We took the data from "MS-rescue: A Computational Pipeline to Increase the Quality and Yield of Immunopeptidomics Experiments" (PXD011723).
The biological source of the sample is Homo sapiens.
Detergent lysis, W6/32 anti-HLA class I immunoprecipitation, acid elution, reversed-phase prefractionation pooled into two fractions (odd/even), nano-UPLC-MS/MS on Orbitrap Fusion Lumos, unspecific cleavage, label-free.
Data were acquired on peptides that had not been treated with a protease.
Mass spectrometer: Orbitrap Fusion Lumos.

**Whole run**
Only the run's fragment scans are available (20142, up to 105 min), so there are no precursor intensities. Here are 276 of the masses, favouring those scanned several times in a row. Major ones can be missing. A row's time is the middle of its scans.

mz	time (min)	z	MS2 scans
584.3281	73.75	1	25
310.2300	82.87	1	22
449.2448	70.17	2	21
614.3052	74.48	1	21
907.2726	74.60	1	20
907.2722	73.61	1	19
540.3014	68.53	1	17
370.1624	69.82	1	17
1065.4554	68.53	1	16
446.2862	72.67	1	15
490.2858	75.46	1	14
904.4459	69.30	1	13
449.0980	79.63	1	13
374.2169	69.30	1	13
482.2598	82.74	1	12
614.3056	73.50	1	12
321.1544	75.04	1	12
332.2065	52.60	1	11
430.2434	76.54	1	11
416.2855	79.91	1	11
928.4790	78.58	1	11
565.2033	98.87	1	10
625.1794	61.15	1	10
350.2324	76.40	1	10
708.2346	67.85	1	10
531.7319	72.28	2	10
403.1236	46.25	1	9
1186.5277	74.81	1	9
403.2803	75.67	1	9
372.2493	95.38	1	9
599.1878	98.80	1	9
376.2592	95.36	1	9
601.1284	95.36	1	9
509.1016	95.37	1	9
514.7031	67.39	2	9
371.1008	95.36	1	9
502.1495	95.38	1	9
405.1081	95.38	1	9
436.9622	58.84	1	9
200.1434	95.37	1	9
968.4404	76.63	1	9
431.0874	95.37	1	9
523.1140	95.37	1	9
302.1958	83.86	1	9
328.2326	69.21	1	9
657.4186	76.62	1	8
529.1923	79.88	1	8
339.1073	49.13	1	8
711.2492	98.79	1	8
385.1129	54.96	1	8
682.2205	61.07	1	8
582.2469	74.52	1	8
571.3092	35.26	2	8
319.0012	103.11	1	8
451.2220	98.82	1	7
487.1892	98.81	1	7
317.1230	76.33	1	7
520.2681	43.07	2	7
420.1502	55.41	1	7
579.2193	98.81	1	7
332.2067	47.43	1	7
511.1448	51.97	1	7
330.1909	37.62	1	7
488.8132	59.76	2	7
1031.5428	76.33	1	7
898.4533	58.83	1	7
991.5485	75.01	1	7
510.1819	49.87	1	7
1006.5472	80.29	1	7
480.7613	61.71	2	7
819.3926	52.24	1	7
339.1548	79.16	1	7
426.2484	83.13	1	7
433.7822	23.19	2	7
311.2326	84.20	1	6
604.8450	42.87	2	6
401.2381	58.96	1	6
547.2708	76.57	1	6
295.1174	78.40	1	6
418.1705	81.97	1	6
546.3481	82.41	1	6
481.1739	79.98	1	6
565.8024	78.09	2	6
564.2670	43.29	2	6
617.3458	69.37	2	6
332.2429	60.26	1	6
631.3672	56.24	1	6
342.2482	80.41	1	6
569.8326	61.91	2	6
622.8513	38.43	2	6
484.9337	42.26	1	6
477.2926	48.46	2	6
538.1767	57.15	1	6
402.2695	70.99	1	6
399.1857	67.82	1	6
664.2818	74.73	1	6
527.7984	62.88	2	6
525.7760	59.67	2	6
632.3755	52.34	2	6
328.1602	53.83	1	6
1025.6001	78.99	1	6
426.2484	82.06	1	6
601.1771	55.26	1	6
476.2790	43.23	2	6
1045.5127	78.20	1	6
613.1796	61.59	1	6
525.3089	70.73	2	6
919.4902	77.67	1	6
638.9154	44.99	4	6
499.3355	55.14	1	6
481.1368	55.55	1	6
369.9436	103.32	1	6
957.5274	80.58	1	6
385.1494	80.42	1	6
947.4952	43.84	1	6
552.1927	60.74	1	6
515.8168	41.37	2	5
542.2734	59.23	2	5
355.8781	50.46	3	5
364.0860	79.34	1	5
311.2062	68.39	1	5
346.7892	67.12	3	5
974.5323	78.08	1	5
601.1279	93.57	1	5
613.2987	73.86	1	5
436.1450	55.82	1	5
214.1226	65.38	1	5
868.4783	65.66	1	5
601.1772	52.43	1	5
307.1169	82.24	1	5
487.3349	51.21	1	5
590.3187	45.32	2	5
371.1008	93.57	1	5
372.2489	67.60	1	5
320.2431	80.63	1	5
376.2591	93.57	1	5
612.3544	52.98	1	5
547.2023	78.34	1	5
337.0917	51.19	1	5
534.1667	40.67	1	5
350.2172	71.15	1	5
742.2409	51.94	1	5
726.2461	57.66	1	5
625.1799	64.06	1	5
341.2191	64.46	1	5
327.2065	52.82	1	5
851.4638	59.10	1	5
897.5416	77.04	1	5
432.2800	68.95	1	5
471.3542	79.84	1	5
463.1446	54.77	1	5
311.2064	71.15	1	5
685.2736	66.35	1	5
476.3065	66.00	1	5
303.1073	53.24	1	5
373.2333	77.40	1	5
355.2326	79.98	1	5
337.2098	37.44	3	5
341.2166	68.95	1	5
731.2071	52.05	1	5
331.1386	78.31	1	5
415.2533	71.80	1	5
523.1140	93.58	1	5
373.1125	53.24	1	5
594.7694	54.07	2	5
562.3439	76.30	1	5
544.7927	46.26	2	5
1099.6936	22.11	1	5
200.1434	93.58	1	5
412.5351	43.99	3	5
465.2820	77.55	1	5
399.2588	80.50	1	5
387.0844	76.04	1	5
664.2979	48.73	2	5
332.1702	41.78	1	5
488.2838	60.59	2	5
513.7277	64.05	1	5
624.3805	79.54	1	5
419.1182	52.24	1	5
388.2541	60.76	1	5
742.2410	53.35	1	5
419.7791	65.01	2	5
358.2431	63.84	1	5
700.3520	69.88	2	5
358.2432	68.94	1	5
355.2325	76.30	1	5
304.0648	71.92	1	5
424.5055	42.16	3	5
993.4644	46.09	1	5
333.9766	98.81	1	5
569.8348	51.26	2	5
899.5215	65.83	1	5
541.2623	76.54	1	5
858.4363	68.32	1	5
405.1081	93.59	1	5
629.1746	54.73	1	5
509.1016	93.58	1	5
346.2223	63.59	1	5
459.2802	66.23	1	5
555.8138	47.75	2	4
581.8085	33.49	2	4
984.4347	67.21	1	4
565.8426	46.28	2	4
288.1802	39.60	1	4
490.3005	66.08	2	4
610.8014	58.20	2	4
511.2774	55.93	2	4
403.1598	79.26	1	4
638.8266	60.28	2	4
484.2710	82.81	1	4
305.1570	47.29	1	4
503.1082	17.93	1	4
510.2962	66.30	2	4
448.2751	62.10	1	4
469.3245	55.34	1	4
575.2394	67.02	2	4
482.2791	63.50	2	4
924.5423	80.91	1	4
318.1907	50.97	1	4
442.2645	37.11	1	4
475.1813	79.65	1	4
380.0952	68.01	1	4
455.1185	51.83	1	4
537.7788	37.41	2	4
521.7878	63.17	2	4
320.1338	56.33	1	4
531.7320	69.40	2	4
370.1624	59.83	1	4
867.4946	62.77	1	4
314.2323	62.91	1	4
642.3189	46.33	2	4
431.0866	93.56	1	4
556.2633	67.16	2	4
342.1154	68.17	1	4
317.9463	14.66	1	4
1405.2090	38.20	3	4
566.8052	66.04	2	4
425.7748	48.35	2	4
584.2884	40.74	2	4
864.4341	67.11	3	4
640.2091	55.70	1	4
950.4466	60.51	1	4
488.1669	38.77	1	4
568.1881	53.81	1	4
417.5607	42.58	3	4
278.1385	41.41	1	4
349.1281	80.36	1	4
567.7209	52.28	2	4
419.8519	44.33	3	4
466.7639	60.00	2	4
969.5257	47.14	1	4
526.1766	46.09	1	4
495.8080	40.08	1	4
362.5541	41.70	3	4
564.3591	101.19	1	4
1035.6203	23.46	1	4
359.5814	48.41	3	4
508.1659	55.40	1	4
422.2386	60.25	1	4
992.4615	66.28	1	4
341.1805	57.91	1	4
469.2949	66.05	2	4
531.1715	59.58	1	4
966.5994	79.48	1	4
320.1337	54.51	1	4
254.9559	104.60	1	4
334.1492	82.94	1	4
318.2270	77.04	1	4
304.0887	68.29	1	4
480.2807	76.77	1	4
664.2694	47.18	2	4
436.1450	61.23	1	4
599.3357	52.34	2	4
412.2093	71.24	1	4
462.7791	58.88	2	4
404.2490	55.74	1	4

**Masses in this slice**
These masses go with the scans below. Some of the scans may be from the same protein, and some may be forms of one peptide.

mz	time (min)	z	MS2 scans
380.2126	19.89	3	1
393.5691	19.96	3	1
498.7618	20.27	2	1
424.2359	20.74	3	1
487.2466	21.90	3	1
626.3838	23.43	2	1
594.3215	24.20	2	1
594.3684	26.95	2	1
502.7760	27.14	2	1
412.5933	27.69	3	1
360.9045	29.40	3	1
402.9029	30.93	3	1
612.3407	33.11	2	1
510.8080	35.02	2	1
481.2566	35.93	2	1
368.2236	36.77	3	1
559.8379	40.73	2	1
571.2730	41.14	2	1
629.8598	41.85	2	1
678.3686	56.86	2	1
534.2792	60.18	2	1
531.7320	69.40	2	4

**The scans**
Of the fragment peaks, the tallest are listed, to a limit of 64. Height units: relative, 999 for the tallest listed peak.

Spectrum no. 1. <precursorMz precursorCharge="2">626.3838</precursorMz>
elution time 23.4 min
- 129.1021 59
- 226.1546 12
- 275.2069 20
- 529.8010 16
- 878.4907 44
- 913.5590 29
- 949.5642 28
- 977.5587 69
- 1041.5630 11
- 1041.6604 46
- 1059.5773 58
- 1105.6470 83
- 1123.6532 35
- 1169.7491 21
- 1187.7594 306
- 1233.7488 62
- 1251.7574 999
Peptide matches: {"RIYAM[Oxidation]KVVKK": "90%"}
Peaks accounted for:
- 129.1021 59 [y1-H2O]
- 226.1546 12 [unknown]
- 275.2069 20 [y2]
- 529.8010 16 [unknown]
- 878.4907 44 [b7]
- 913.5590 29 [b8-CH4SO]
- 949.5642 28 [a8]
- 977.5587 69 [b8]
- 1041.5630 11 [unknown]
- 1041.6604 46 [b9-CH4SO]
- 1059.5773 58 [unknown]
- 1105.6470 83 [b9]
- 1123.6532 35 [unknown]
- 1169.7491 21 [unknown]
- 1187.7594 306 [unknown]
- 1233.7488 62 [unknown]
- 1251.7574 999 [precursor]

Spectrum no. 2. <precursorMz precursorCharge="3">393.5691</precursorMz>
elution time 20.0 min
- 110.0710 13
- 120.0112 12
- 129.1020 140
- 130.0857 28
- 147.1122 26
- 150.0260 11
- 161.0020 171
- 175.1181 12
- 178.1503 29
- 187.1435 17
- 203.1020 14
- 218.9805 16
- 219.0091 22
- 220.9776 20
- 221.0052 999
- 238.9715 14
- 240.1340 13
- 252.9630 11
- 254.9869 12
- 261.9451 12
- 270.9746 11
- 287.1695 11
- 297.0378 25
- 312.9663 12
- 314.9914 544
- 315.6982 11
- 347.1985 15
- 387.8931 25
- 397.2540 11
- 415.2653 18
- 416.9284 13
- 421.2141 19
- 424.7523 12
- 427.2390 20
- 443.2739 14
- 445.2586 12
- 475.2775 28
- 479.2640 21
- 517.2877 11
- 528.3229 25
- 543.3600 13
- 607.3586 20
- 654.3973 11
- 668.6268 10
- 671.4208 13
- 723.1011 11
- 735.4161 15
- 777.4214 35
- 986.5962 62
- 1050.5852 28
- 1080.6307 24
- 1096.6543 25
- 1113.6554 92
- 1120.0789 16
Peptide matches: {"KTTLQKM[Oxidation]GKK": "90%"}
Peaks accounted for:
- 110.0710 13 [unknown]
- 120.0112 12 [unknown]
- 129.1020 140 [y1-H2O]
- 130.0857 28 [y1-NH3]
- 147.1122 26 [y1]
- 150.0260 11 [unknown]
- 161.0020 171 [unknown]
- 175.1181 12 [unknown]
- 178.1503 29 [unknown]
- 187.1435 17 [unknown]
- 203.1020 14 [unknown]
- 218.9805 16 [unknown]
- 219.0091 22 [unknown]
- 220.9776 20 [unknown]
- 221.0052 999 [unknown]
- 238.9715 14 [unknown]
- 240.1340 13 [y4++]
- 252.9630 11 [unknown]
- 254.9869 12 [unknown]
- 261.9451 12 [unknown]
- 270.9746 11 [unknown]
- 287.1695 11 [unknown]
- 297.0378 25 [unknown]
- 312.9663 12 [unknown]
- 314.9914 544 [unknown]
- 315.6982 11 [unknown]
- 347.1985 15 [unknown]
- 387.8931 25 [precursor-NH3+++]
- 397.2540 11 [unknown]
- 415.2653 18 [y4-CH4SO]
- 416.9284 13 [unknown]
- 421.2141 19 [unknown]
- 424.7523 12 [y7++]
- 427.2390 20 [unknown]
- 443.2739 14 [unknown]
- 445.2586 12 [unknown]
- 475.2775 28 [y8++]
- 479.2640 21 [y4]
- 517.2877 11 [y9-NH3++]
- 528.3229 25 [unknown]
- 543.3600 13 [y5-CH4SO]
- 607.3586 20 [y5]
- 654.3973 11 [unknown]
- 668.6268 10 [unknown]
- 671.4208 13 [y6-CH4SO]
- 723.1011 11 [unknown]
- 735.4161 15 [y6]
- 777.4214 35 [unknown]
- 986.5962 62 [y9-CH4SO]
- 1050.5852 28 [y9]
- 1080.6307 24 [unknown]
- 1096.6543 25 [unknown]
- 1113.6554 92 [unknown]
- 1120.0789 16 [unknown]

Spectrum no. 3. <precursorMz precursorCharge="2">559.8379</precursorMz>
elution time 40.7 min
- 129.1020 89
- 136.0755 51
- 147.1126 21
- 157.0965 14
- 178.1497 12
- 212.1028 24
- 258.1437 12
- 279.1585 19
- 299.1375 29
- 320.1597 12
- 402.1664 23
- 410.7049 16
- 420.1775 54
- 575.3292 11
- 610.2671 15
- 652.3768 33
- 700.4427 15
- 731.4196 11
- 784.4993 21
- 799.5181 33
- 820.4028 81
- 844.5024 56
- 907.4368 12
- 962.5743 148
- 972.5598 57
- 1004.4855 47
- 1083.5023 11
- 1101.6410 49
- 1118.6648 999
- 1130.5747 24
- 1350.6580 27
Peptide matches: {"GVYVRVGLQK": "99%"}
Peaks accounted for:
- 129.1020 89 [a2]
- 136.0755 51 [immonium Y]
- 147.1126 21 [y1]
- 157.0965 14 [b2]
- 178.1497 12 [unknown]
- 212.1028 24 [unknown]
- 258.1437 12 [y2-NH3]
- 279.1585 19 [unknown]
- 299.1375 29 [unknown]
- 320.1597 12 [b3]
- 402.1664 23 [unknown]
- 410.7049 16 [unknown]
- 420.1775 54 [unknown]
- 575.3292 11 [b5]
- 610.2671 15 [unknown]
- 652.3768 33 [unknown]
- 700.4427 15 [y6]
- 731.4196 11 [b7]
- 784.4993 21 [unknown]
- 799.5181 33 [y7]
- 820.4028 81 [unknown]
- 844.5024 56 [b8]
- 907.4368 12 [unknown]
- 962.5743 148 [y8]
- 972.5598 57 [b9]
- 1004.4855 47 [unknown]
- 1083.5023 11 [unknown]
- 1101.6410 49 [unknown]
- 1118.6648 999 [precursor]
- 1130.5747 24 [unknown]
- 1350.6580 27 [unknown]

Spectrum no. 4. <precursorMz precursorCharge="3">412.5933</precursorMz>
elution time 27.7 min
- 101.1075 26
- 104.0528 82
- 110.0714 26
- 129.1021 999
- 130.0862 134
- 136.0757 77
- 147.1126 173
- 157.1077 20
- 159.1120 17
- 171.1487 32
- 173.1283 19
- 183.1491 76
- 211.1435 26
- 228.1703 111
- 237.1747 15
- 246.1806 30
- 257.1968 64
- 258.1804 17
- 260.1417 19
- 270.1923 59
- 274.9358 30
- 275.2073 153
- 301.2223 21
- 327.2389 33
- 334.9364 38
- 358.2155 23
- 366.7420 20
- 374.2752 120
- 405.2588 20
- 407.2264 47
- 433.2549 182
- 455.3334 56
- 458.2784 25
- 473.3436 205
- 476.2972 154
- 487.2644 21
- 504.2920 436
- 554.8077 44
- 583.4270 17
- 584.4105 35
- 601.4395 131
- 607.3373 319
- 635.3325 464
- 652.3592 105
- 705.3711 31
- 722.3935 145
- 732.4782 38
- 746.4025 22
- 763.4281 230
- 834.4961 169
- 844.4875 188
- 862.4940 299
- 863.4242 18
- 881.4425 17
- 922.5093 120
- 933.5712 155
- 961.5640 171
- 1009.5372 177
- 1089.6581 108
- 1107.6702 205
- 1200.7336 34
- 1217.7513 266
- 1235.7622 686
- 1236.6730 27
Relative to scan 1, this peptide measures about 15.99 Da lighter. The peaks in common include that scan's y2. Shifted by that mass: that scan's b7 to 862.4940, b8 to 961.5640, b9 to 1089.6581.
Peptide matches: {"RIYAMKVVKK": "99%"}
Peaks accounted for:
- 101.1075 26 [immonium K]
- 104.0528 82 [immonium M]
- 110.0714 26 [unknown]
- 129.1021 999 [y1-H2O]
- 130.0862 134 [y1-NH3]
- 136.0757 77 [immonium Y]
- 147.1126 173 [y1]
- 157.1077 20 [unknown]
- 159.1120 17 [unknown]
- 171.1487 32 [unknown]
- 173.1283 19 [unknown]
- 183.1491 76 [unknown]
- 211.1435 26 [unknown]
- 228.1703 111 [int(KV)]
- 237.1747 15 [y4++]
- 246.1806 30 [unknown]
- 257.1968 64 [y2-H2O]
- 258.1804 17 [y2-NH3]
- 260.1417 19 [int(MK)]
- 270.1923 59 [b2]
- 274.9358 30 [unknown]
- 275.2073 153 [y2]
- 301.2223 21 [y5++]
- 327.2389 33 [int(KVV)]
- 334.9364 38 [unknown]
- 358.2155 23 [unknown]
- 366.7420 20 [y6++]
- 374.2752 120 [y3]
- 405.2588 20 [a3]
- 407.2264 47 [unknown]
- 433.2549 182 [b3]
- 455.3334 56 [y4-H2O]
- 458.2784 25 [int(MKVV)]
- 473.3436 205 [y4]
- 476.2972 154 [a4]
- 487.2644 21 [b4-NH3]
- 504.2920 436 [b4]
- 554.8077 44 [unknown]
- 583.4270 17 [unknown]
- 584.4105 35 [y5-NH3]
- 601.4395 131 [y5]
- 607.3373 319 [a5]
- 635.3325 464 [b5]
- 652.3592 105 [unknown]
- 705.3711 31 [unknown]
- 722.3935 145 [unknown]
- 732.4782 38 [y6]
- 746.4025 22 [b6-NH3]
- 763.4281 230 [b6]
- 834.4961 169 [a7]
- 844.4875 188 [b7-H2O]
- 862.4940 299 [b7]
- 863.4242 18 [unknown]
- 881.4425 17 [unknown]
- 922.5093 120 [unknown]
- 933.5712 155 [a8]
- 961.5640 171 [b8]
- 1009.5372 177 [unknown]
- 1089.6581 108 [b9]
- 1107.6702 205 [unknown]
- 1200.7336 34 [unknown]
- 1217.7513 266 [unknown]
- 1235.7622 686 [precursor]
- 1236.6730 27 [unknown]

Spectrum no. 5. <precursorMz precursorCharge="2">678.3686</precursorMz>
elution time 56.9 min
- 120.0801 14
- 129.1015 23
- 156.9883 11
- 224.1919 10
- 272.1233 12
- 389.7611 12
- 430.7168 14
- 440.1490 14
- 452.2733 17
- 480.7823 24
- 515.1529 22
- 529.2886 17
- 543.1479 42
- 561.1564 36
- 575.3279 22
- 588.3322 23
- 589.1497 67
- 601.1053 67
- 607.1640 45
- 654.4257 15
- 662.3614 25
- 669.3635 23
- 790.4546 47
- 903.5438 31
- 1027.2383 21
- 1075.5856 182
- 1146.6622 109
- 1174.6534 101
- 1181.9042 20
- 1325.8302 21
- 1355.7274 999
Peptide matches: {"FRASLSKLGDVY": "99%"}
Peaks accounted for:
- 120.0801 14 [immonium F]
- 129.1015 23 [unknown]
- 156.9883 11 [unknown]
- 224.1919 10 [unknown]
- 272.1233 12 [int(GDV)]
- 389.7611 12 [unknown]
- 430.7168 14 [unknown]
- 440.1490 14 [unknown]
- 452.2733 17 [b8++]
- 480.7823 24 [b9++]
- 515.1529 22 [unknown]
- 529.2886 17 [b10-H2O++]
- 543.1479 42 [unknown]
- 561.1564 36 [unknown]
- 575.3279 22 [b5]
- 588.3322 23 [unknown]
- 589.1497 67 [unknown]
- 601.1053 67 [unknown]
- 607.1640 45 [unknown]
- 654.4257 15 [unknown]
- 662.3614 25 [b6]
- 669.3635 23 [precursor-H2O++]
- 790.4546 47 [b7]
- 903.5438 31 [b8]
- 1027.2383 21 [unknown]
- 1075.5856 182 [b10]
- 1146.6622 109 [a11]
- 1174.6534 101 [b11]
- 1181.9042 20 [unknown]
- 1325.8302 21 [unknown]
- 1355.7274 999 [precursor]

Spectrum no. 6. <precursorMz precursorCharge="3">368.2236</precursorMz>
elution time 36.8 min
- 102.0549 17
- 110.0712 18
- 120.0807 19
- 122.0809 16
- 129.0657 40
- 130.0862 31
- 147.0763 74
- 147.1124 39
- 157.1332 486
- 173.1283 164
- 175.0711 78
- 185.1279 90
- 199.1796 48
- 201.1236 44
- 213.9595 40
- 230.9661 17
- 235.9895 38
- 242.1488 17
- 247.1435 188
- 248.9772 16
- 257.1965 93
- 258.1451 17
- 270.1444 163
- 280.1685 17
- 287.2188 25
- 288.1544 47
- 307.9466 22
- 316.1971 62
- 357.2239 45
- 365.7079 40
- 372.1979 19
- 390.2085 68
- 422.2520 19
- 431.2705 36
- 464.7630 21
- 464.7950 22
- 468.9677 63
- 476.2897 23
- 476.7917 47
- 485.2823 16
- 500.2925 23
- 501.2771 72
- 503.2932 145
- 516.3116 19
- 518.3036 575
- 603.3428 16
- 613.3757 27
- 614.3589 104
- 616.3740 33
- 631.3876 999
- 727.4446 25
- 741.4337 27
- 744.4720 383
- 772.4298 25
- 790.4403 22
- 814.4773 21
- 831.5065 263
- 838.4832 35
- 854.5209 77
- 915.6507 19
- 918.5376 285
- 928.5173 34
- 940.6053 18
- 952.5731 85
Peptide matches: {"ALSSIISRQK": "99%"}
Peaks accounted for:
- 102.0549 17 [unknown]
- 110.0712 18 [unknown]
- 120.0807 19 [unknown]
- 122.0809 16 [unknown]
- 129.0657 40 [unknown]
- 130.0862 31 [y1-NH3]
- 147.0763 74 [int(SS-CO)]
- 147.1124 39 [y1]
- 157.1332 486 [a2]
- 173.1283 164 [int(LS-CO)]
- 175.0711 78 [int(SS)]
- 185.1279 90 [b2]
- 199.1796 48 [unknown]
- 201.1236 44 [int(LS)]
- 213.9595 40 [unknown]
- 230.9661 17 [unknown]
- 235.9895 38 [unknown]
- 242.1488 17 [unknown]
- 247.1435 188 [unknown]
- 248.9772 16 [unknown]
- 257.1965 93 [unknown]
- 258.1451 17 [y2-NH3]
- 270.1444 163 [int(LSS-H2O)]
- 280.1685 17 [unknown]
- 287.2188 25 [unknown]
- 288.1544 47 [int(LSS)]
- 307.9466 22 [unknown]
- 316.1971 62 [y5++]
- 357.2239 45 [int(ISR)]
- 365.7079 40 [unknown]
- 372.1979 19 [int(SRQ)]
- 390.2085 68 [unknown]
- 422.2520 19 [unknown]
- 431.2705 36 [y3]
- 464.7630 21 [unknown]
- 464.7950 22 [unknown]
- 468.9677 63 [unknown]
- 476.2897 23 [unknown]
- 476.7917 47 [unknown]
- 485.2823 16 [int(ISRQ)]
- 500.2925 23 [y4-H2O]
- 501.2771 72 [y4-NH3]
- 503.2932 145 [unknown]
- 516.3116 19 [y9++]
- 518.3036 575 [y4]
- 603.3428 16 [unknown]
- 613.3757 27 [y5-H2O]
- 614.3589 104 [y5-NH3]
- 616.3740 33 [unknown]
- 631.3876 999 [y5]
- 727.4446 25 [y6-NH3]
- 741.4337 27 [unknown]
- 744.4720 383 [y6]
- 772.4298 25 [unknown]
- 790.4403 22 [unknown]
- 814.4773 21 [y7-NH3]
- 831.5065 263 [y7]
- 838.4832 35 [unknown]
- 854.5209 77 [unknown]
- 915.6507 19 [unknown]
- 918.5376 285 [y8]
- 928.5173 34 [unknown]
- 940.6053 18 [unknown]
- 952.5731 85 [unknown]

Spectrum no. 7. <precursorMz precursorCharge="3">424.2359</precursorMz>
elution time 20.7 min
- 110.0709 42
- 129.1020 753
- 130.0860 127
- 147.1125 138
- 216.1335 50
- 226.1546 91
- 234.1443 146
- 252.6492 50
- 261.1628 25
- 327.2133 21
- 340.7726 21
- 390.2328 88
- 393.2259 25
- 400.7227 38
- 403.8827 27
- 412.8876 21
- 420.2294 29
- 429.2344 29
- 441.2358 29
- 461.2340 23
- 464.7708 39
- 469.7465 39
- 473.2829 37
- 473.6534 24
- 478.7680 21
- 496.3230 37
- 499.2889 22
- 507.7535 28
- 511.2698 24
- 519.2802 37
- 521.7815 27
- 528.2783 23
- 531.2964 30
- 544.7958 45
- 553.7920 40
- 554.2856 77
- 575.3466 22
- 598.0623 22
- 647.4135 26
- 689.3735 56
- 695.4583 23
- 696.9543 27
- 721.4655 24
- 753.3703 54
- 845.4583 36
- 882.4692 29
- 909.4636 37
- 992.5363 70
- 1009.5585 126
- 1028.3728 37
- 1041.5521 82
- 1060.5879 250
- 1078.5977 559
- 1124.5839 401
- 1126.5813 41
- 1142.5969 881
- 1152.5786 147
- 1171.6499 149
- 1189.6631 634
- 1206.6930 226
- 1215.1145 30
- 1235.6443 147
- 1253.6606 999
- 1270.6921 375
Peptide matches: {"KTRYM[Oxidation]GKGVSK": "99%"}
Peaks accounted for:
- 110.0709 42 [unknown]
- 129.1020 753 [y1-H2O]
- 130.0860 127 [y1-NH3]
- 147.1125 138 [y1]
- 216.1335 50 [y2-H2O]
- 226.1546 91 [unknown]
- 234.1443 146 [y2]
- 252.6492 50 [unknown]
- 261.1628 25 [unknown]
- 327.2133 21 [unknown]
- 340.7726 21 [unknown]
- 390.2328 88 [y4]
- 393.2259 25 [unknown]
- 400.7227 38 [unknown]
- 403.8827 27 [unknown]
- 412.8876 21 [unknown]
- 420.2294 29 [unknown]
- 429.2344 29 [unknown]
- 441.2358 29 [b7++]
- 461.2340 23 [b8-NH3++]
- 464.7708 39 [unknown]
- 469.7465 39 [b8++]
- 473.2829 37 [unknown]
- 473.6534 24 [unknown]
- 478.7680 21 [unknown]
- 496.3230 37 [unknown]
- 499.2889 22 [unknown]
- 507.7535 28 [unknown]
- 511.2698 24 [unknown]
- 519.2802 37 [b9++]
- 521.7815 27 [unknown]
- 528.2783 23 [unknown]
- 531.2964 30 [unknown]
- 544.7958 45 [unknown]
- 553.7920 40 [b10-H2O++]
- 554.2856 77 [b10-NH3++]
- 575.3466 22 [y6]
- 598.0623 22 [unknown]
- 647.4135 26 [unknown]
- 689.3735 56 [b6-CH4SO]
- 695.4583 23 [unknown]
- 696.9543 27 [unknown]
- 721.4655 24 [unknown]
- 753.3703 54 [b6]
- 845.4583 36 [unknown]
- 882.4692 29 [unknown]
- 909.4636 37 [unknown]
- 992.5363 70 [unknown]
- 1009.5585 126 [unknown]
- 1028.3728 37 [unknown]
- 1041.5521 82 [y9]
- 1060.5879 250 [b10-CH4SO]
- 1078.5977 559 [y10-CH4SO]
- 1124.5839 401 [b10]
- 1126.5813 41 [unknown]
- 1142.5969 881 [y10]
- 1152.5786 147 [unknown]
- 1171.6499 149 [unknown]
- 1189.6631 634 [unknown]
- 1206.6930 226 [unknown]
- 1215.1145 30 [unknown]
- 1235.6443 147 [unknown]
- 1253.6606 999 [unknown]
- 1270.6921 375 [precursor]

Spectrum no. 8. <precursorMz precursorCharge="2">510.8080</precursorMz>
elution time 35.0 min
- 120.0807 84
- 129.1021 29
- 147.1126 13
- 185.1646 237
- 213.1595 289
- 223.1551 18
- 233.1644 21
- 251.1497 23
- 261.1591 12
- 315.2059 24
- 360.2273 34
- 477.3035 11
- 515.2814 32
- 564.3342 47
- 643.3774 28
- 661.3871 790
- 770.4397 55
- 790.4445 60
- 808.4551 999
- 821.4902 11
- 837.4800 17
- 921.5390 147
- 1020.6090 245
Peptide matches: {"VLFPSTTKK": "99%"}
Peaks accounted for:
- 120.0807 84 [immonium F]
- 129.1021 29 [y1-H2O]
- 147.1126 13 [y1]
- 185.1646 237 [a2]
- 213.1595 289 [b2]
- 223.1551 18 [unknown]
- 233.1644 21 [int(LF-CO)]
- 251.1497 23 [unknown]
- 261.1591 12 [int(LF)]
- 315.2059 24 [unknown]
- 360.2273 34 [b3]
- 477.3035 11 [y4]
- 515.2814 32 [int(PSTTK)]
- 564.3342 47 [y5]
- 643.3774 28 [y6-H2O]
- 661.3871 790 [y6]
- 770.4397 55 [unknown]
- 790.4445 60 [y7-H2O]
- 808.4551 999 [y7]
- 821.4902 11 [unknown]
- 837.4800 17 [unknown]
- 921.5390 147 [y8]
- 1020.6090 245 [precursor]

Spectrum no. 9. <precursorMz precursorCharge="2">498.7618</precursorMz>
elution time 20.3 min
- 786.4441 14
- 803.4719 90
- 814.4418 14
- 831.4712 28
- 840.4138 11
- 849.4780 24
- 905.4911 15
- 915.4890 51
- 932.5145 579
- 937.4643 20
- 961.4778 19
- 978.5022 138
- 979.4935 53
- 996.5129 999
Peptide matches: {"RPRHQGVM[Oxidation]": "90%"}
Peaks accounted for:
- 786.4441 14 [unknown]
- 803.4719 90 [a7]
- 814.4418 14 [b7-NH3]
- 831.4712 28 [b7]
- 840.4138 11 [y7]
- 849.4780 24 [unknown]
- 905.4911 15 [unknown]
- 915.4890 51 [unknown]
- 932.5145 579 [unknown]
- 937.4643 20 [unknown]
- 961.4778 19 [unknown]
- 978.5022 138 [unknown]
- 979.4935 53 [unknown]
- 996.5129 999 [precursor]

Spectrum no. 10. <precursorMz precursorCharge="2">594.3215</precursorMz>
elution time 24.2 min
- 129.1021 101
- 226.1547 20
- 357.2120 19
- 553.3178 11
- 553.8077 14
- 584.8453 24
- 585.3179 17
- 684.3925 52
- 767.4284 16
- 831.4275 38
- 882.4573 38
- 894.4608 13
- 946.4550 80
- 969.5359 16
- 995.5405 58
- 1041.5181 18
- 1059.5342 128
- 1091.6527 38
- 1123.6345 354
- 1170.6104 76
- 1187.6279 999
Peptide matches: {"KIDM[Oxidation]PHRFK": "99%"}
Peaks accounted for:
- 129.1021 101 [y1-H2O]
- 226.1547 20 [unknown]
- 357.2120 19 [b3]
- 553.3178 11 [unknown]
- 553.8077 14 [unknown]
- 584.8453 24 [unknown]
- 585.3179 17 [precursor-H2O++]
- 684.3925 52 [y5]
- 767.4284 16 [y6-CH4SO]
- 831.4275 38 [y6]
- 882.4573 38 [y7-CH4SO]
- 894.4608 13 [b7]
- 946.4550 80 [y7]
- 969.5359 16 [unknown]
- 995.5405 58 [y8-CH4SO]
- 1041.5181 18 [b8]
- 1059.5342 128 [y8]
- 1091.6527 38 [unknown]
- 1123.6345 354 [unknown]
- 1170.6104 76 [unknown]
- 1187.6279 999 [precursor]

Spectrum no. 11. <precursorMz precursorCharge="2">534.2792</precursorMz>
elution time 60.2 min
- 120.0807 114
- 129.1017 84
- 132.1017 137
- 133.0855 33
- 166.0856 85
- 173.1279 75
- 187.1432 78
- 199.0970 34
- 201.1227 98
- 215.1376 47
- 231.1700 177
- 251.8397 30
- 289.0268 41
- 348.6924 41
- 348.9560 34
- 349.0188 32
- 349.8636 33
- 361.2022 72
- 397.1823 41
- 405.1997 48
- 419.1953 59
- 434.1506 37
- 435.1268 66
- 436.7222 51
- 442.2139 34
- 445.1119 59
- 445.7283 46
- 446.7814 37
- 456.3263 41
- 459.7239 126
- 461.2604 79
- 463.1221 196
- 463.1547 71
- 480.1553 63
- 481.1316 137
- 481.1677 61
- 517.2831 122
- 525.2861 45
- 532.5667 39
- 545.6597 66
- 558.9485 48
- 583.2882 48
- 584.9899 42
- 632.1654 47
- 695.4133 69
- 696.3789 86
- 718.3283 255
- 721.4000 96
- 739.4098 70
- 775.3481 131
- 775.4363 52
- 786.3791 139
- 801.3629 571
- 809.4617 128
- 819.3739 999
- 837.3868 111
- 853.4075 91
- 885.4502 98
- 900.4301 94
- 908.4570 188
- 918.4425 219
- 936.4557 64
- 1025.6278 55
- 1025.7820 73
Peptide matches: unassigned

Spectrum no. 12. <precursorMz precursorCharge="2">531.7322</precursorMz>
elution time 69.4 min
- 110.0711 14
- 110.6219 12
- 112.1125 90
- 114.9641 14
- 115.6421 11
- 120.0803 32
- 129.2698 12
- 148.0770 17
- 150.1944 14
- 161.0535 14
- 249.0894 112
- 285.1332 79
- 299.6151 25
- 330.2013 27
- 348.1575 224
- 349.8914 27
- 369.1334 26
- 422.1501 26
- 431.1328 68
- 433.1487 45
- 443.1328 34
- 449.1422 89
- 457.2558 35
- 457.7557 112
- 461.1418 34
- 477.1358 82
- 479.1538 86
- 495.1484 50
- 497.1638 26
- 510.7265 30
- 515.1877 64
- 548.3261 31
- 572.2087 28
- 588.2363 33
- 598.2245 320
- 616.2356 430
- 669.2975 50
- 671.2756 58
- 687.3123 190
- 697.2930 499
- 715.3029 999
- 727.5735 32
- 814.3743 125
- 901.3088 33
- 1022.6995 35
Peptide matches: {"M[Oxidation]TVSAYNNF": "65%"}
Peaks accounted for:
- 110.0711 14 [unknown]
- 110.6219 12 [unknown]
- 112.1125 90 [unknown]
- 114.9641 14 [unknown]
- 115.6421 11 [unknown]
- 120.0803 32 [immonium F]
- 129.2698 12 [unknown]
- 148.0770 17 [y1-H2O]
- 150.1944 14 [unknown]
- 161.0535 14 [unknown]
- 249.0894 112 [b2]
- 285.1332 79 [unknown]
- 299.6151 25 [unknown]
- 330.2013 27 [unknown]
- 348.1575 224 [b3]
- 349.8914 27 [unknown]
- 369.1334 26 [unknown]
- 422.1501 26 [unknown]
- 431.1328 68 [unknown]
- 433.1487 45 [unknown]
- 443.1328 34 [unknown]
- 449.1422 89 [unknown]
- 457.2558 35 [unknown]
- 457.7557 112 [unknown]
- 461.1418 34 [unknown]
- 477.1358 82 [unknown]
- 479.1538 86 [unknown]
- 495.1484 50 [unknown]
- 497.1638 26 [unknown]
- 510.7265 30 [unknown]
- 515.1877 64 [unknown]
- 548.3261 31 [unknown]
- 572.2087 28 [unknown]
- 588.2363 33 [unknown]
- 598.2245 320 [unknown]
- 616.2356 430 [unknown]
- 669.2975 50 [unknown]
- 671.2756 58 [unknown]
- 687.3123 190 [unknown]
- 697.2930 499 [y6-H2O]
- 715.3029 999 [y6]
- 727.5735 32 [unknown]
- 814.3743 125 [y7]
- 901.3088 33 [unknown]
- 1022.6995 35 [unknown]

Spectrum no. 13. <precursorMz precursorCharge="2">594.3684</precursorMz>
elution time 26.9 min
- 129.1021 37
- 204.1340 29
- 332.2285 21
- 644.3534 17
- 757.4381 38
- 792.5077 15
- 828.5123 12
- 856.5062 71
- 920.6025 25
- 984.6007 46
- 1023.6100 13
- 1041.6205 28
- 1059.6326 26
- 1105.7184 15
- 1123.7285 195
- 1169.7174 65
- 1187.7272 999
Peptide matches: {"RVM[Oxidation]QIIVKGK": "99%"}
Peaks accounted for:
- 129.1021 37 [y1-H2O]
- 204.1340 29 [y2]
- 332.2285 21 [y3]
- 644.3534 17 [b5]
- 757.4381 38 [b6]
- 792.5077 15 [b7-CH4SO]
- 828.5123 12 [a7]
- 856.5062 71 [b7]
- 920.6025 25 [b8-CH4SO]
- 984.6007 46 [b8]
- 1023.6100 13 [b9-H2O]
- 1041.6205 28 [b9]
- 1059.6326 26 [unknown]
- 1105.7184 15 [unknown]
- 1123.7285 195 [unknown]
- 1169.7174 65 [unknown]
- 1187.7272 999 [precursor]

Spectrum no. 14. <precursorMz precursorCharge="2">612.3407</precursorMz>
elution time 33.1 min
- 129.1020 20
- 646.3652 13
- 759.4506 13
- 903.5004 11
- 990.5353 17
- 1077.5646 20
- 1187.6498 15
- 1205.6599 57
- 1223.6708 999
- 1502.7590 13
Peptide matches: {"RVYQVLGSSSK": "90%"}
Peaks accounted for:
- 129.1020 20 [y1-H2O]
- 646.3652 13 [b5]
- 759.4506 13 [b6]
- 903.5004 11 [b8]
- 990.5353 17 [b9]
- 1077.5646 20 [b10]
- 1187.6498 15 [unknown]
- 1205.6599 57 [unknown]
- 1223.6708 999 [precursor]
- 1502.7590 13 [unknown]

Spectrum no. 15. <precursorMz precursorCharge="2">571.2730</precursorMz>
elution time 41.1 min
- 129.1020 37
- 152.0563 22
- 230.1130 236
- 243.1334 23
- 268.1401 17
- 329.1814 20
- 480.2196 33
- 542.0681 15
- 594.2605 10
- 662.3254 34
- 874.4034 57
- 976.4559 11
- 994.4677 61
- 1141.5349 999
Peptide matches: {"[Gln->pyro-Glu]-QRPDNPREF": "90%"}
Peaks accounted for:
- 129.1020 37 [unknown]
- 152.0563 22 [unknown]
- 230.1130 236 [unknown]
- 243.1334 23 [unknown]
- 268.1401 17 [b2]
- 329.1814 20 [unknown]
- 480.2196 33 [b4]
- 542.0681 15 [unknown]
- 594.2605 10 [b5]
- 662.3254 34 [y5]
- 874.4034 57 [y7]
- 976.4559 11 [b8]
- 994.4677 61 [unknown]
- 1141.5349 999 [precursor]

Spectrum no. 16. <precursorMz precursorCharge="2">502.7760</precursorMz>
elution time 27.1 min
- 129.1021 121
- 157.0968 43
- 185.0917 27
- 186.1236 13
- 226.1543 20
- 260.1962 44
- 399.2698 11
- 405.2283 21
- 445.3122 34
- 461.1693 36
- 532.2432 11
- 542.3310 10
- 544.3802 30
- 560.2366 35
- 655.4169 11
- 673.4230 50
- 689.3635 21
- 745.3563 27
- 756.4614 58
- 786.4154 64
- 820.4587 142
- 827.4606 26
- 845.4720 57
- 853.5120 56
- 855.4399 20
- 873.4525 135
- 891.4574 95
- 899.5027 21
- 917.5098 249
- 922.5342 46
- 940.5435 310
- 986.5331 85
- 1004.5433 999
Peptide matches: {"SPM[Oxidation]EVGKKL": "99%"}
Peaks accounted for:
- 129.1021 121 [unknown]
- 157.0968 43 [a2]
- 185.0917 27 [b2]
- 186.1236 13 [unknown]
- 226.1543 20 [unknown]
- 260.1962 44 [y2]
- 399.2698 11 [unknown]
- 405.2283 21 [unknown]
- 445.3122 34 [y4]
- 461.1693 36 [b4]
- 532.2432 11 [a5]
- 542.3310 10 [unknown]
- 544.3802 30 [y5]
- 560.2366 35 [b5]
- 655.4169 11 [y6-H2O]
- 673.4230 50 [y6]
- 689.3635 21 [unknown]
- 745.3563 27 [b7]
- 756.4614 58 [y7-CH4SO]
- 786.4154 64 [unknown]
- 820.4587 142 [y7]
- 827.4606 26 [unknown]
- 845.4720 57 [unknown]
- 853.5120 56 [y8-CH4SO]
- 855.4399 20 [b8-H2O]
- 873.4525 135 [b8]
- 891.4574 95 [unknown]
- 899.5027 21 [y8-H2O]
- 917.5098 249 [y8]
- 922.5342 46 [unknown]
- 940.5435 310 [unknown]
- 986.5331 85 [unknown]
- 1004.5433 999 [precursor]

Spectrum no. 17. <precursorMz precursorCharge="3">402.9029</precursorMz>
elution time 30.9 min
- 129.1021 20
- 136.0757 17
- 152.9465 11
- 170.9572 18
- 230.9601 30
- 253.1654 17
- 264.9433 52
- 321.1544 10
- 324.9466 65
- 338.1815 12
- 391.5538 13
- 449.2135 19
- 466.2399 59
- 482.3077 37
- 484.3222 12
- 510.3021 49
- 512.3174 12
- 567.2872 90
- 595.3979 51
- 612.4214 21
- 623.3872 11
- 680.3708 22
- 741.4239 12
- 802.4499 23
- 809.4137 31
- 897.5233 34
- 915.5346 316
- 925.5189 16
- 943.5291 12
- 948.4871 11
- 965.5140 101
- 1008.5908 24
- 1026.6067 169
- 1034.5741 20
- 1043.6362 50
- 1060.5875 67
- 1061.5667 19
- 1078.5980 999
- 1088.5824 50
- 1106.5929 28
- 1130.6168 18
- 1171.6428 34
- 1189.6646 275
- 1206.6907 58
Peptide matches: {"KLRELTQRY": "99%"}
Peaks accounted for:
- 129.1021 20 [unknown]
- 136.0757 17 [immonium Y]
- 152.9465 11 [unknown]
- 170.9572 18 [unknown]
- 230.9601 30 [unknown]
- 253.1654 17 [unknown]
- 264.9433 52 [unknown]
- 321.1544 10 [y2-NH3]
- 324.9466 65 [unknown]
- 338.1815 12 [y2]
- 391.5538 13 [unknown]
- 449.2135 19 [y3-NH3]
- 466.2399 59 [y3]
- 482.3077 37 [unknown]
- 484.3222 12 [unknown]
- 510.3021 49 [b4-NH3]
- 512.3174 12 [int(LREL)]
- 567.2872 90 [y4]
- 595.3979 51 [unknown]
- 612.4214 21 [unknown]
- 623.3872 11 [b5-NH3]
- 680.3708 22 [y5]
- 741.4239 12 [unknown]
- 802.4499 23 [unknown]
- 809.4137 31 [y6]
- 897.5233 34 [unknown]
- 915.5346 316 [unknown]
- 925.5189 16 [unknown]
- 943.5291 12 [unknown]
- 948.4871 11 [y7-NH3]
- 965.5140 101 [y7]
- 1008.5908 24 [b8-NH3]
- 1026.6067 169 [unknown]
- 1034.5741 20 [unknown]
- 1043.6362 50 [unknown]
- 1060.5875 67 [y8-H2O]
- 1061.5667 19 [y8-NH3]
- 1078.5980 999 [y8]
- 1088.5824 50 [unknown]
- 1106.5929 28 [unknown]
- 1130.6168 18 [unknown]
- 1171.6428 34 [unknown]
- 1189.6646 275 [unknown]
- 1206.6907 58 [precursor]

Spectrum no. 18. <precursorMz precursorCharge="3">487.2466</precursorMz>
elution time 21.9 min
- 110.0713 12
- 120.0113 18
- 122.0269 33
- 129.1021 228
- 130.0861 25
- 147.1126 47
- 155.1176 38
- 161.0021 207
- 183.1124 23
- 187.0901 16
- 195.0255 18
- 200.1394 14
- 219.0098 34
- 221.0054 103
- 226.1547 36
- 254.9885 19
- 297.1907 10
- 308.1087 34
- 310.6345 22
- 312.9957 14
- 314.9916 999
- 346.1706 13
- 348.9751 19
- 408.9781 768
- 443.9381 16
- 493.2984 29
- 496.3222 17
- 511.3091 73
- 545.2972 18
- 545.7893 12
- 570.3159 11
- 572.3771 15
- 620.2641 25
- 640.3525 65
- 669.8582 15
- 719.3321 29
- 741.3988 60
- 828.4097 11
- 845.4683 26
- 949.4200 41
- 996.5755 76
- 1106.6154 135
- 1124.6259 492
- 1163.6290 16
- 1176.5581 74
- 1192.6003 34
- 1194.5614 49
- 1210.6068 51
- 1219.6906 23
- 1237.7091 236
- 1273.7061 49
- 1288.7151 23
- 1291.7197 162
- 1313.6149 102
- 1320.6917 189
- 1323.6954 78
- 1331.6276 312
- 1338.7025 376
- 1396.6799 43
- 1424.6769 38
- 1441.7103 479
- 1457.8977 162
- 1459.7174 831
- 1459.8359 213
Peptide matches: unidentified

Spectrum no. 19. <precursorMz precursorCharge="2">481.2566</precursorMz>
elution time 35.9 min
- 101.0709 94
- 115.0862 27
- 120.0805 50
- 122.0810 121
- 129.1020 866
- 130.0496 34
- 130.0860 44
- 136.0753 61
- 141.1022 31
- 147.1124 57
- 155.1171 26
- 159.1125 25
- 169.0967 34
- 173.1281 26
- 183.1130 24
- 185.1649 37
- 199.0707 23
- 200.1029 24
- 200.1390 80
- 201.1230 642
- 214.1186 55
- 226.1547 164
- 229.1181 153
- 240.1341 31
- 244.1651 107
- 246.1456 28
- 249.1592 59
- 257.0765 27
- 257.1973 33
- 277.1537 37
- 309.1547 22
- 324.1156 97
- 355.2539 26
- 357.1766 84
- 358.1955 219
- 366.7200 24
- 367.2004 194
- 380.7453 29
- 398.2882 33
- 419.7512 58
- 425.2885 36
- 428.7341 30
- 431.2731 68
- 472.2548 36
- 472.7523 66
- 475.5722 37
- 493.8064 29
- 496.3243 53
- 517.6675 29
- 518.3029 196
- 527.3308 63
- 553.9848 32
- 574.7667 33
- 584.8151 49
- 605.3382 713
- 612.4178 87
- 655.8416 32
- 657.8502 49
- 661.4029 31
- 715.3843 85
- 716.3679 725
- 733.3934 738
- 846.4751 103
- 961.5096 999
Peptide matches: {"DIQSSGRAK": "99%"}
Peaks accounted for:
- 101.0709 94 [immonium Q]
- 115.0862 27 [unknown]
- 120.0805 50 [unknown]
- 122.0810 121 [unknown]
- 129.1020 866 [y1-H2O]
- 130.0496 34 [unknown]
- 130.0860 44 [y1-NH3]
- 136.0753 61 [unknown]
- 141.1022 31 [unknown]
- 147.1124 57 [y1]
- 155.1171 26 [unknown]
- 159.1125 25 [unknown]
- 169.0967 34 [unknown]
- 173.1281 26 [unknown]
- 183.1130 24 [unknown]
- 185.1649 37 [unknown]
- 199.0707 23 [unknown]
- 200.1029 24 [unknown]
- 200.1390 80 [y2-H2O]
- 201.1230 642 [a2]
- 214.1186 55 [unknown]
- 226.1547 164 [unknown]
- 229.1181 153 [b2]
- 240.1341 31 [unknown]
- 244.1651 107 [unknown]
- 246.1456 28 [unknown]
- 249.1592 59 [unknown]
- 257.0765 27 [unknown]
- 257.1973 33 [unknown]
- 277.1537 37 [unknown]
- 309.1547 22 [unknown]
- 324.1156 97 [unknown]
- 355.2539 26 [unknown]
- 357.1766 84 [b3]
- 358.1955 219 [y7-H2O++]
- 366.7200 24 [unknown]
- 367.2004 194 [y7++]
- 380.7453 29 [unknown]
- 398.2882 33 [unknown]
- 419.7512 58 [unknown]
- 425.2885 36 [unknown]
- 428.7341 30 [unknown]
- 431.2731 68 [y4]
- 472.2548 36 [precursor-H2O++]
- 472.7523 66 [unknown]
- 475.5722 37 [unknown]
- 493.8064 29 [unknown]
- 496.3243 53 [unknown]
- 517.6675 29 [unknown]
- 518.3029 196 [y5]
- 527.3308 63 [unknown]
- 553.9848 32 [unknown]
- 574.7667 33 [unknown]
- 584.8151 49 [unknown]
- 605.3382 713 [y6]
- 612.4178 87 [unknown]
- 655.8416 32 [unknown]
- 657.8502 49 [unknown]
- 661.4029 31 [unknown]
- 715.3843 85 [y7-H2O]
- 716.3679 725 [y7-NH3]
- 733.3934 738 [y7]
- 846.4751 103 [y8]
- 961.5096 999 [precursor]

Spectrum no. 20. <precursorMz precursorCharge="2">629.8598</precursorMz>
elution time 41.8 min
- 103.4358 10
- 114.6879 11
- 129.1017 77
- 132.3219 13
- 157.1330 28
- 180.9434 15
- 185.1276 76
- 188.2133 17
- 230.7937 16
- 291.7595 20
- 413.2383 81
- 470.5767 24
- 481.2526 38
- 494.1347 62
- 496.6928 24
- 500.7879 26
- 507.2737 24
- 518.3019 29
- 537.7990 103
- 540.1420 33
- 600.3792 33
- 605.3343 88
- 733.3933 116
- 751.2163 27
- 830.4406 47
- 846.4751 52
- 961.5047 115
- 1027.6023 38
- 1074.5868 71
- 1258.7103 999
Compared with scan 19, the neutral mass is about 297.21 Da heavier. The peaks in common include that scan's y5, y6, y7 and y8.
Peptide matches: {"ALLDIQSSGRAK": "99%"}
Peaks accounted for:
- 103.4358 10 [unknown]
- 114.6879 11 [unknown]
- 129.1017 77 [y1-H2O]
- 132.3219 13 [unknown]
- 157.1330 28 [a2]
- 180.9434 15 [unknown]
- 185.1276 76 [b2]
- 188.2133 17 [unknown]
- 230.7937 16 [unknown]
- 291.7595 20 [unknown]
- 413.2383 81 [b4]
- 470.5767 24 [unknown]
- 481.2526 38 [y9++]
- 494.1347 62 [unknown]
- 496.6928 24 [unknown]
- 500.7879 26 [unknown]
- 507.2737 24 [unknown]
- 518.3019 29 [y5]
- 537.7990 103 [y10++]
- 540.1420 33 [unknown]
- 600.3792 33 [unknown]
- 605.3343 88 [y6]
- 733.3933 116 [y7]
- 751.2163 27 [unknown]
- 830.4406 47 [unknown]
- 846.4751 52 [y8]
- 961.5047 115 [y9]
- 1027.6023 38 [unknown]
- 1074.5868 71 [y10]
- 1258.7103 999 [precursor]

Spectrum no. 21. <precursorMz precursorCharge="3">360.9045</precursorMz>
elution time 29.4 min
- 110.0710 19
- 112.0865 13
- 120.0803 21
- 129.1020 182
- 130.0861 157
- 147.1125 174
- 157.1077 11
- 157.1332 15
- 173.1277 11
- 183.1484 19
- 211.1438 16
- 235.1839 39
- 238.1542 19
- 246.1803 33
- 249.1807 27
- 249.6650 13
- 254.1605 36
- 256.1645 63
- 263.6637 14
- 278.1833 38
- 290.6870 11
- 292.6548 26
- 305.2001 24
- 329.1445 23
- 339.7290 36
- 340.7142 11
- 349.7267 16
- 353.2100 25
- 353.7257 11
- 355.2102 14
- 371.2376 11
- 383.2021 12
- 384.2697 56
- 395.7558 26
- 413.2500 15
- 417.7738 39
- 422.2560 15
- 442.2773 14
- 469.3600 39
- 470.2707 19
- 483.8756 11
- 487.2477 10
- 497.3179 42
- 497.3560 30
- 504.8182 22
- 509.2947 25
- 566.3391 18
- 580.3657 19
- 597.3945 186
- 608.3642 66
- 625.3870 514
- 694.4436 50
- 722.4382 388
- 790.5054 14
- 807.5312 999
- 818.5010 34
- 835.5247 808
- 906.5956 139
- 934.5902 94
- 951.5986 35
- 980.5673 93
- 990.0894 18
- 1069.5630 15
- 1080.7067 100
Peptide matches: {"RVRGGVPLVK": "99%"}
Peaks accounted for:
- 110.0710 19 [unknown]
- 112.0865 13 [immonium R-NH3]
- 120.0803 21 [b2-NH3++]
- 129.1020 182 [y1-H2O]
- 130.0861 157 [y1-NH3]
- 147.1125 174 [y1]
- 157.1077 11 [unknown]
- 157.1332 15 [unknown]
- 173.1277 11 [unknown]
- 183.1484 19 [int(PL-CO)]
- 211.1438 16 [int(PL)]
- 235.1839 39 [unknown]
- 238.1542 19 [unknown]
- 246.1803 33 [y2]
- 249.1807 27 [unknown]
- 249.6650 13 [unknown]
- 254.1605 36 [unknown]
- 256.1645 63 [unknown]
- 263.6637 14 [b5++]
- 278.1833 38 [unknown]
- 290.6870 11 [unknown]
- 292.6548 26 [unknown]
- 305.2001 24 [unknown]
- 329.1445 23 [unknown]
- 339.7290 36 [unknown]
- 340.7142 11 [unknown]
- 349.7267 16 [unknown]
- 353.2100 25 [b7-NH3++]
- 353.7257 11 [unknown]
- 355.2102 14 [unknown]
- 371.2376 11 [unknown]
- 383.2021 12 [unknown]
- 384.2697 56 [unknown]
- 395.7558 26 [unknown]
- 413.2500 15 [unknown]
- 417.7738 39 [unknown]
- 422.2560 15 [unknown]
- 442.2773 14 [unknown]
- 469.3600 39 [unknown]
- 470.2707 19 [unknown]
- 483.8756 11 [unknown]
- 487.2477 10 [unknown]
- 497.3179 42 [unknown]
- 497.3560 30 [unknown]
- 504.8182 22 [unknown]
- 509.2947 25 [b5-NH3]
- 566.3391 18 [unknown]
- 580.3657 19 [unknown]
- 597.3945 186 [a6]
- 608.3642 66 [b6-NH3]
- 625.3870 514 [b6]
- 694.4436 50 [a7]
- 722.4382 388 [b7]
- 790.5054 14 [unknown]
- 807.5312 999 [a8]
- 818.5010 34 [b8-NH3]
- 835.5247 808 [b8]
- 906.5956 139 [a9]
- 934.5902 94 [b9]
- 951.5986 35 [unknown]
- 980.5673 93 [unknown]
- 990.0894 18 [unknown]
- 1069.5630 15 [unknown]
- 1080.7067 100 [unknown]

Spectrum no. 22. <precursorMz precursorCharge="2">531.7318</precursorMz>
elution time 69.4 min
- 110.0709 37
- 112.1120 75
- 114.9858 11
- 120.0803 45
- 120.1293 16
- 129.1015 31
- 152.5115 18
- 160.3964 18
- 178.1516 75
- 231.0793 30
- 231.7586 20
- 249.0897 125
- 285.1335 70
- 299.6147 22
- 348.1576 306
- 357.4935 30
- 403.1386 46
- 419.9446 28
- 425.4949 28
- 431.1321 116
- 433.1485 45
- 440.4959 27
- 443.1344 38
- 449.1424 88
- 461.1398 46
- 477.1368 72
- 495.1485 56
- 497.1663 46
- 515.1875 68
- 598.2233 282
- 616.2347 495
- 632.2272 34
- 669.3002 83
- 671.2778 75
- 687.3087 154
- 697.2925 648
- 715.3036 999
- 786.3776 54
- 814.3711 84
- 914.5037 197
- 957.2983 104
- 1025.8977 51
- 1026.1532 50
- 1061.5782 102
Peptide matches: {"M[Oxidation]TVSAYNNF": "90%"}
Peaks accounted for:
- 110.0709 37 [unknown]
- 112.1120 75 [unknown]
- 114.9858 11 [unknown]
- 120.0803 45 [immonium F]
- 120.1293 16 [unknown]
- 129.1015 31 [unknown]
- 152.5115 18 [unknown]
- 160.3964 18 [unknown]
- 178.1516 75 [unknown]
- 231.0793 30 [b2-H2O]
- 231.7586 20 [unknown]
- 249.0897 125 [b2]
- 285.1335 70 [unknown]
- 299.6147 22 [unknown]
- 348.1576 306 [b3]
- 357.4935 30 [unknown]
- 403.1386 46 [unknown]
- 419.9446 28 [unknown]
- 425.4949 28 [unknown]
- 431.1321 116 [unknown]
- 433.1485 45 [unknown]
- 440.4959 27 [unknown]
- 443.1344 38 [unknown]
- 449.1424 88 [unknown]
- 461.1398 46 [unknown]
- 477.1368 72 [unknown]
- 495.1485 56 [unknown]
- 497.1663 46 [unknown]
- 515.1875 68 [unknown]
- 598.2233 282 [unknown]
- 616.2347 495 [unknown]
- 632.2272 34 [unknown]
- 669.3002 83 [unknown]
- 671.2778 75 [unknown]
- 687.3087 154 [unknown]
- 697.2925 648 [y6-H2O]
- 715.3036 999 [y6]
- 786.3776 54 [unknown]
- 814.3711 84 [y7]
- 914.5037 197 [unknown]
- 957.2983 104 [unknown]
- 1025.8977 51 [unknown]
- 1026.1532 50 [unknown]
- 1061.5782 102 [unknown]

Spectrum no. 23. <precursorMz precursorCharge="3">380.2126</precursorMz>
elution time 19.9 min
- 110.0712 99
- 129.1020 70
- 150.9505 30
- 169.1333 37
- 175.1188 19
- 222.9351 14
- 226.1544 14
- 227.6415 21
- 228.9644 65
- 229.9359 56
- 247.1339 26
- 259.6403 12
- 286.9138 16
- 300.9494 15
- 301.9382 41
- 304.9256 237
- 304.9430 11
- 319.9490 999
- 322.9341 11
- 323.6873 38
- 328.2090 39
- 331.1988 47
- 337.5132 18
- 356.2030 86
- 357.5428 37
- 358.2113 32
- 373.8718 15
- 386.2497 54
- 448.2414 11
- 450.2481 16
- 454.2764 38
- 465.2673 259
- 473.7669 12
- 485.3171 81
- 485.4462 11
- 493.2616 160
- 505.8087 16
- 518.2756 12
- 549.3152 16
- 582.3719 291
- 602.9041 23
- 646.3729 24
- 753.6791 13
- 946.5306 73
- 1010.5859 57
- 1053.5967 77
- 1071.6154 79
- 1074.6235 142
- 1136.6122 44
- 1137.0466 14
Peptide matches: {"RQAHPVM[Oxidation]RK": "90%"}
Peaks accounted for:
- 110.0712 99 [immonium H]
- 129.1020 70 [y1-H2O]
- 150.9505 30 [unknown]
- 169.1333 37 [unknown]
- 175.1188 19 [unknown]
- 222.9351 14 [unknown]
- 226.1544 14 [unknown]
- 227.6415 21 [unknown]
- 228.9644 65 [unknown]
- 229.9359 56 [unknown]
- 247.1339 26 [b4++]
- 259.6403 12 [unknown]
- 286.9138 16 [unknown]
- 300.9494 15 [unknown]
- 301.9382 41 [unknown]
- 304.9256 237 [unknown]
- 304.9430 11 [unknown]
- 319.9490 999 [unknown]
- 322.9341 11 [unknown]
- 323.6873 38 [y5++]
- 328.2090 39 [a3]
- 331.1988 47 [unknown]
- 337.5132 18 [unknown]
- 356.2030 86 [b3]
- 357.5428 37 [unknown]
- 358.2113 32 [unknown]
- 373.8718 15 [unknown]
- 386.2497 54 [y3-CH4SO]
- 448.2414 11 [unknown]
- 450.2481 16 [y3]
- 454.2764 38 [unknown]
- 465.2673 259 [a4]
- 473.7669 12 [unknown]
- 485.3171 81 [y4-CH4SO]
- 485.4462 11 [unknown]
- 493.2616 160 [b4]
- 505.8087 16 [unknown]
- 518.2756 12 [unknown]
- 549.3152 16 [y4]
- 582.3719 291 [y5-CH4SO]
- 602.9041 23 [unknown]
- 646.3729 24 [y5]
- 753.6791 13 [unknown]
- 946.5306 73 [unknown]
- 1010.5859 57 [unknown]
- 1053.5967 77 [unknown]
- 1071.6154 79 [unknown]
- 1074.6235 142 [unknown]
- 1136.6122 44 [unknown]
- 1137.0466 14 [unknown]

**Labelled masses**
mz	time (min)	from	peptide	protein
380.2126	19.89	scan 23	RQAHPVM[Oxidation]RK	RRP12
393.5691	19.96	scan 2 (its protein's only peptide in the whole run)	KTTLQKM[Oxidation]GKK	CBX3 (rests on one peptide)
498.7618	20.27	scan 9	RPRHQGVM[Oxidation]	ACTG1 (or a close relative)
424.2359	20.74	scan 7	KTRYM[Oxidation]GKGVSK	ENO1
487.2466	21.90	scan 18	unassigned	-
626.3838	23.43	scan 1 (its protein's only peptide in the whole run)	RIYAM[Oxidation]KVVKK	PRKCI (rests on one peptide)
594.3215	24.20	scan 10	KIDM[Oxidation]PHRFK	PRKCQ
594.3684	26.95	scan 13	RVM[Oxidation]QIIVKGK	PRKCQ
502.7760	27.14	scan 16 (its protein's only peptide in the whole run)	SPM[Oxidation]EVGKKL	RAPGEF2 (rests on one peptide)
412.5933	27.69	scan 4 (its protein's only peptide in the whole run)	RIYAMKVVKK	PRKCI (rests on one peptide)
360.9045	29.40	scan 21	RVRGGVPLVK	EIF3CL (or a close relative)
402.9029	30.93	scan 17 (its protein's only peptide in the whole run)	KLRELTQRY	SPATC1L (rests on one peptide)
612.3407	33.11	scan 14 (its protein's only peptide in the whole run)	RVYQVLGSSSK	ZSWIM7 (rests on one peptide)
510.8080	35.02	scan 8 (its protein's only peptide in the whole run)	VLFPSTTKK	POLR1G (rests on one peptide)
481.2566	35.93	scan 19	DIQSSGRAK	EIF3CL (or a close relative)
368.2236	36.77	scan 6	ALSSIISRQK	STX8
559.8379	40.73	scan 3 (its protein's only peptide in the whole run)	GVYVRVGLQK	DGKQ (rests on one peptide)
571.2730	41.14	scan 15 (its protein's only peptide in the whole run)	[Gln->pyro-Glu]-QRPDNPREF	DBN1 (rests on one peptide)
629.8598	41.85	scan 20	ALLDIQSSGRAK	EIF3CL (or a close relative)
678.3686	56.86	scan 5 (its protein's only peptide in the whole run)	FRASLSKLGDVY	PGK1 (or a close relative) (rests on one peptide)
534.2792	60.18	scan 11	unassigned	-
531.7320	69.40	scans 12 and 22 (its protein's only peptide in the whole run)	M[Oxidation]TVSAYNNF	NAIP (rests on one peptide)

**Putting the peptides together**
- Scans 10 and 13: 2 peptides of Protein kinase C theta type (PRKCQ, Q04759). These scans cover residues 68-77 and 227-235 of its 706 residues.
- Scans 19, 20 and 21: 3 peptides of Eukaryotic translation initiation factor 3 subunit C-like protein (EIF3CL, B5ME19). These scans cover residues 304-313 and 633-644 of its 914 residues. Each could also come from a close relative.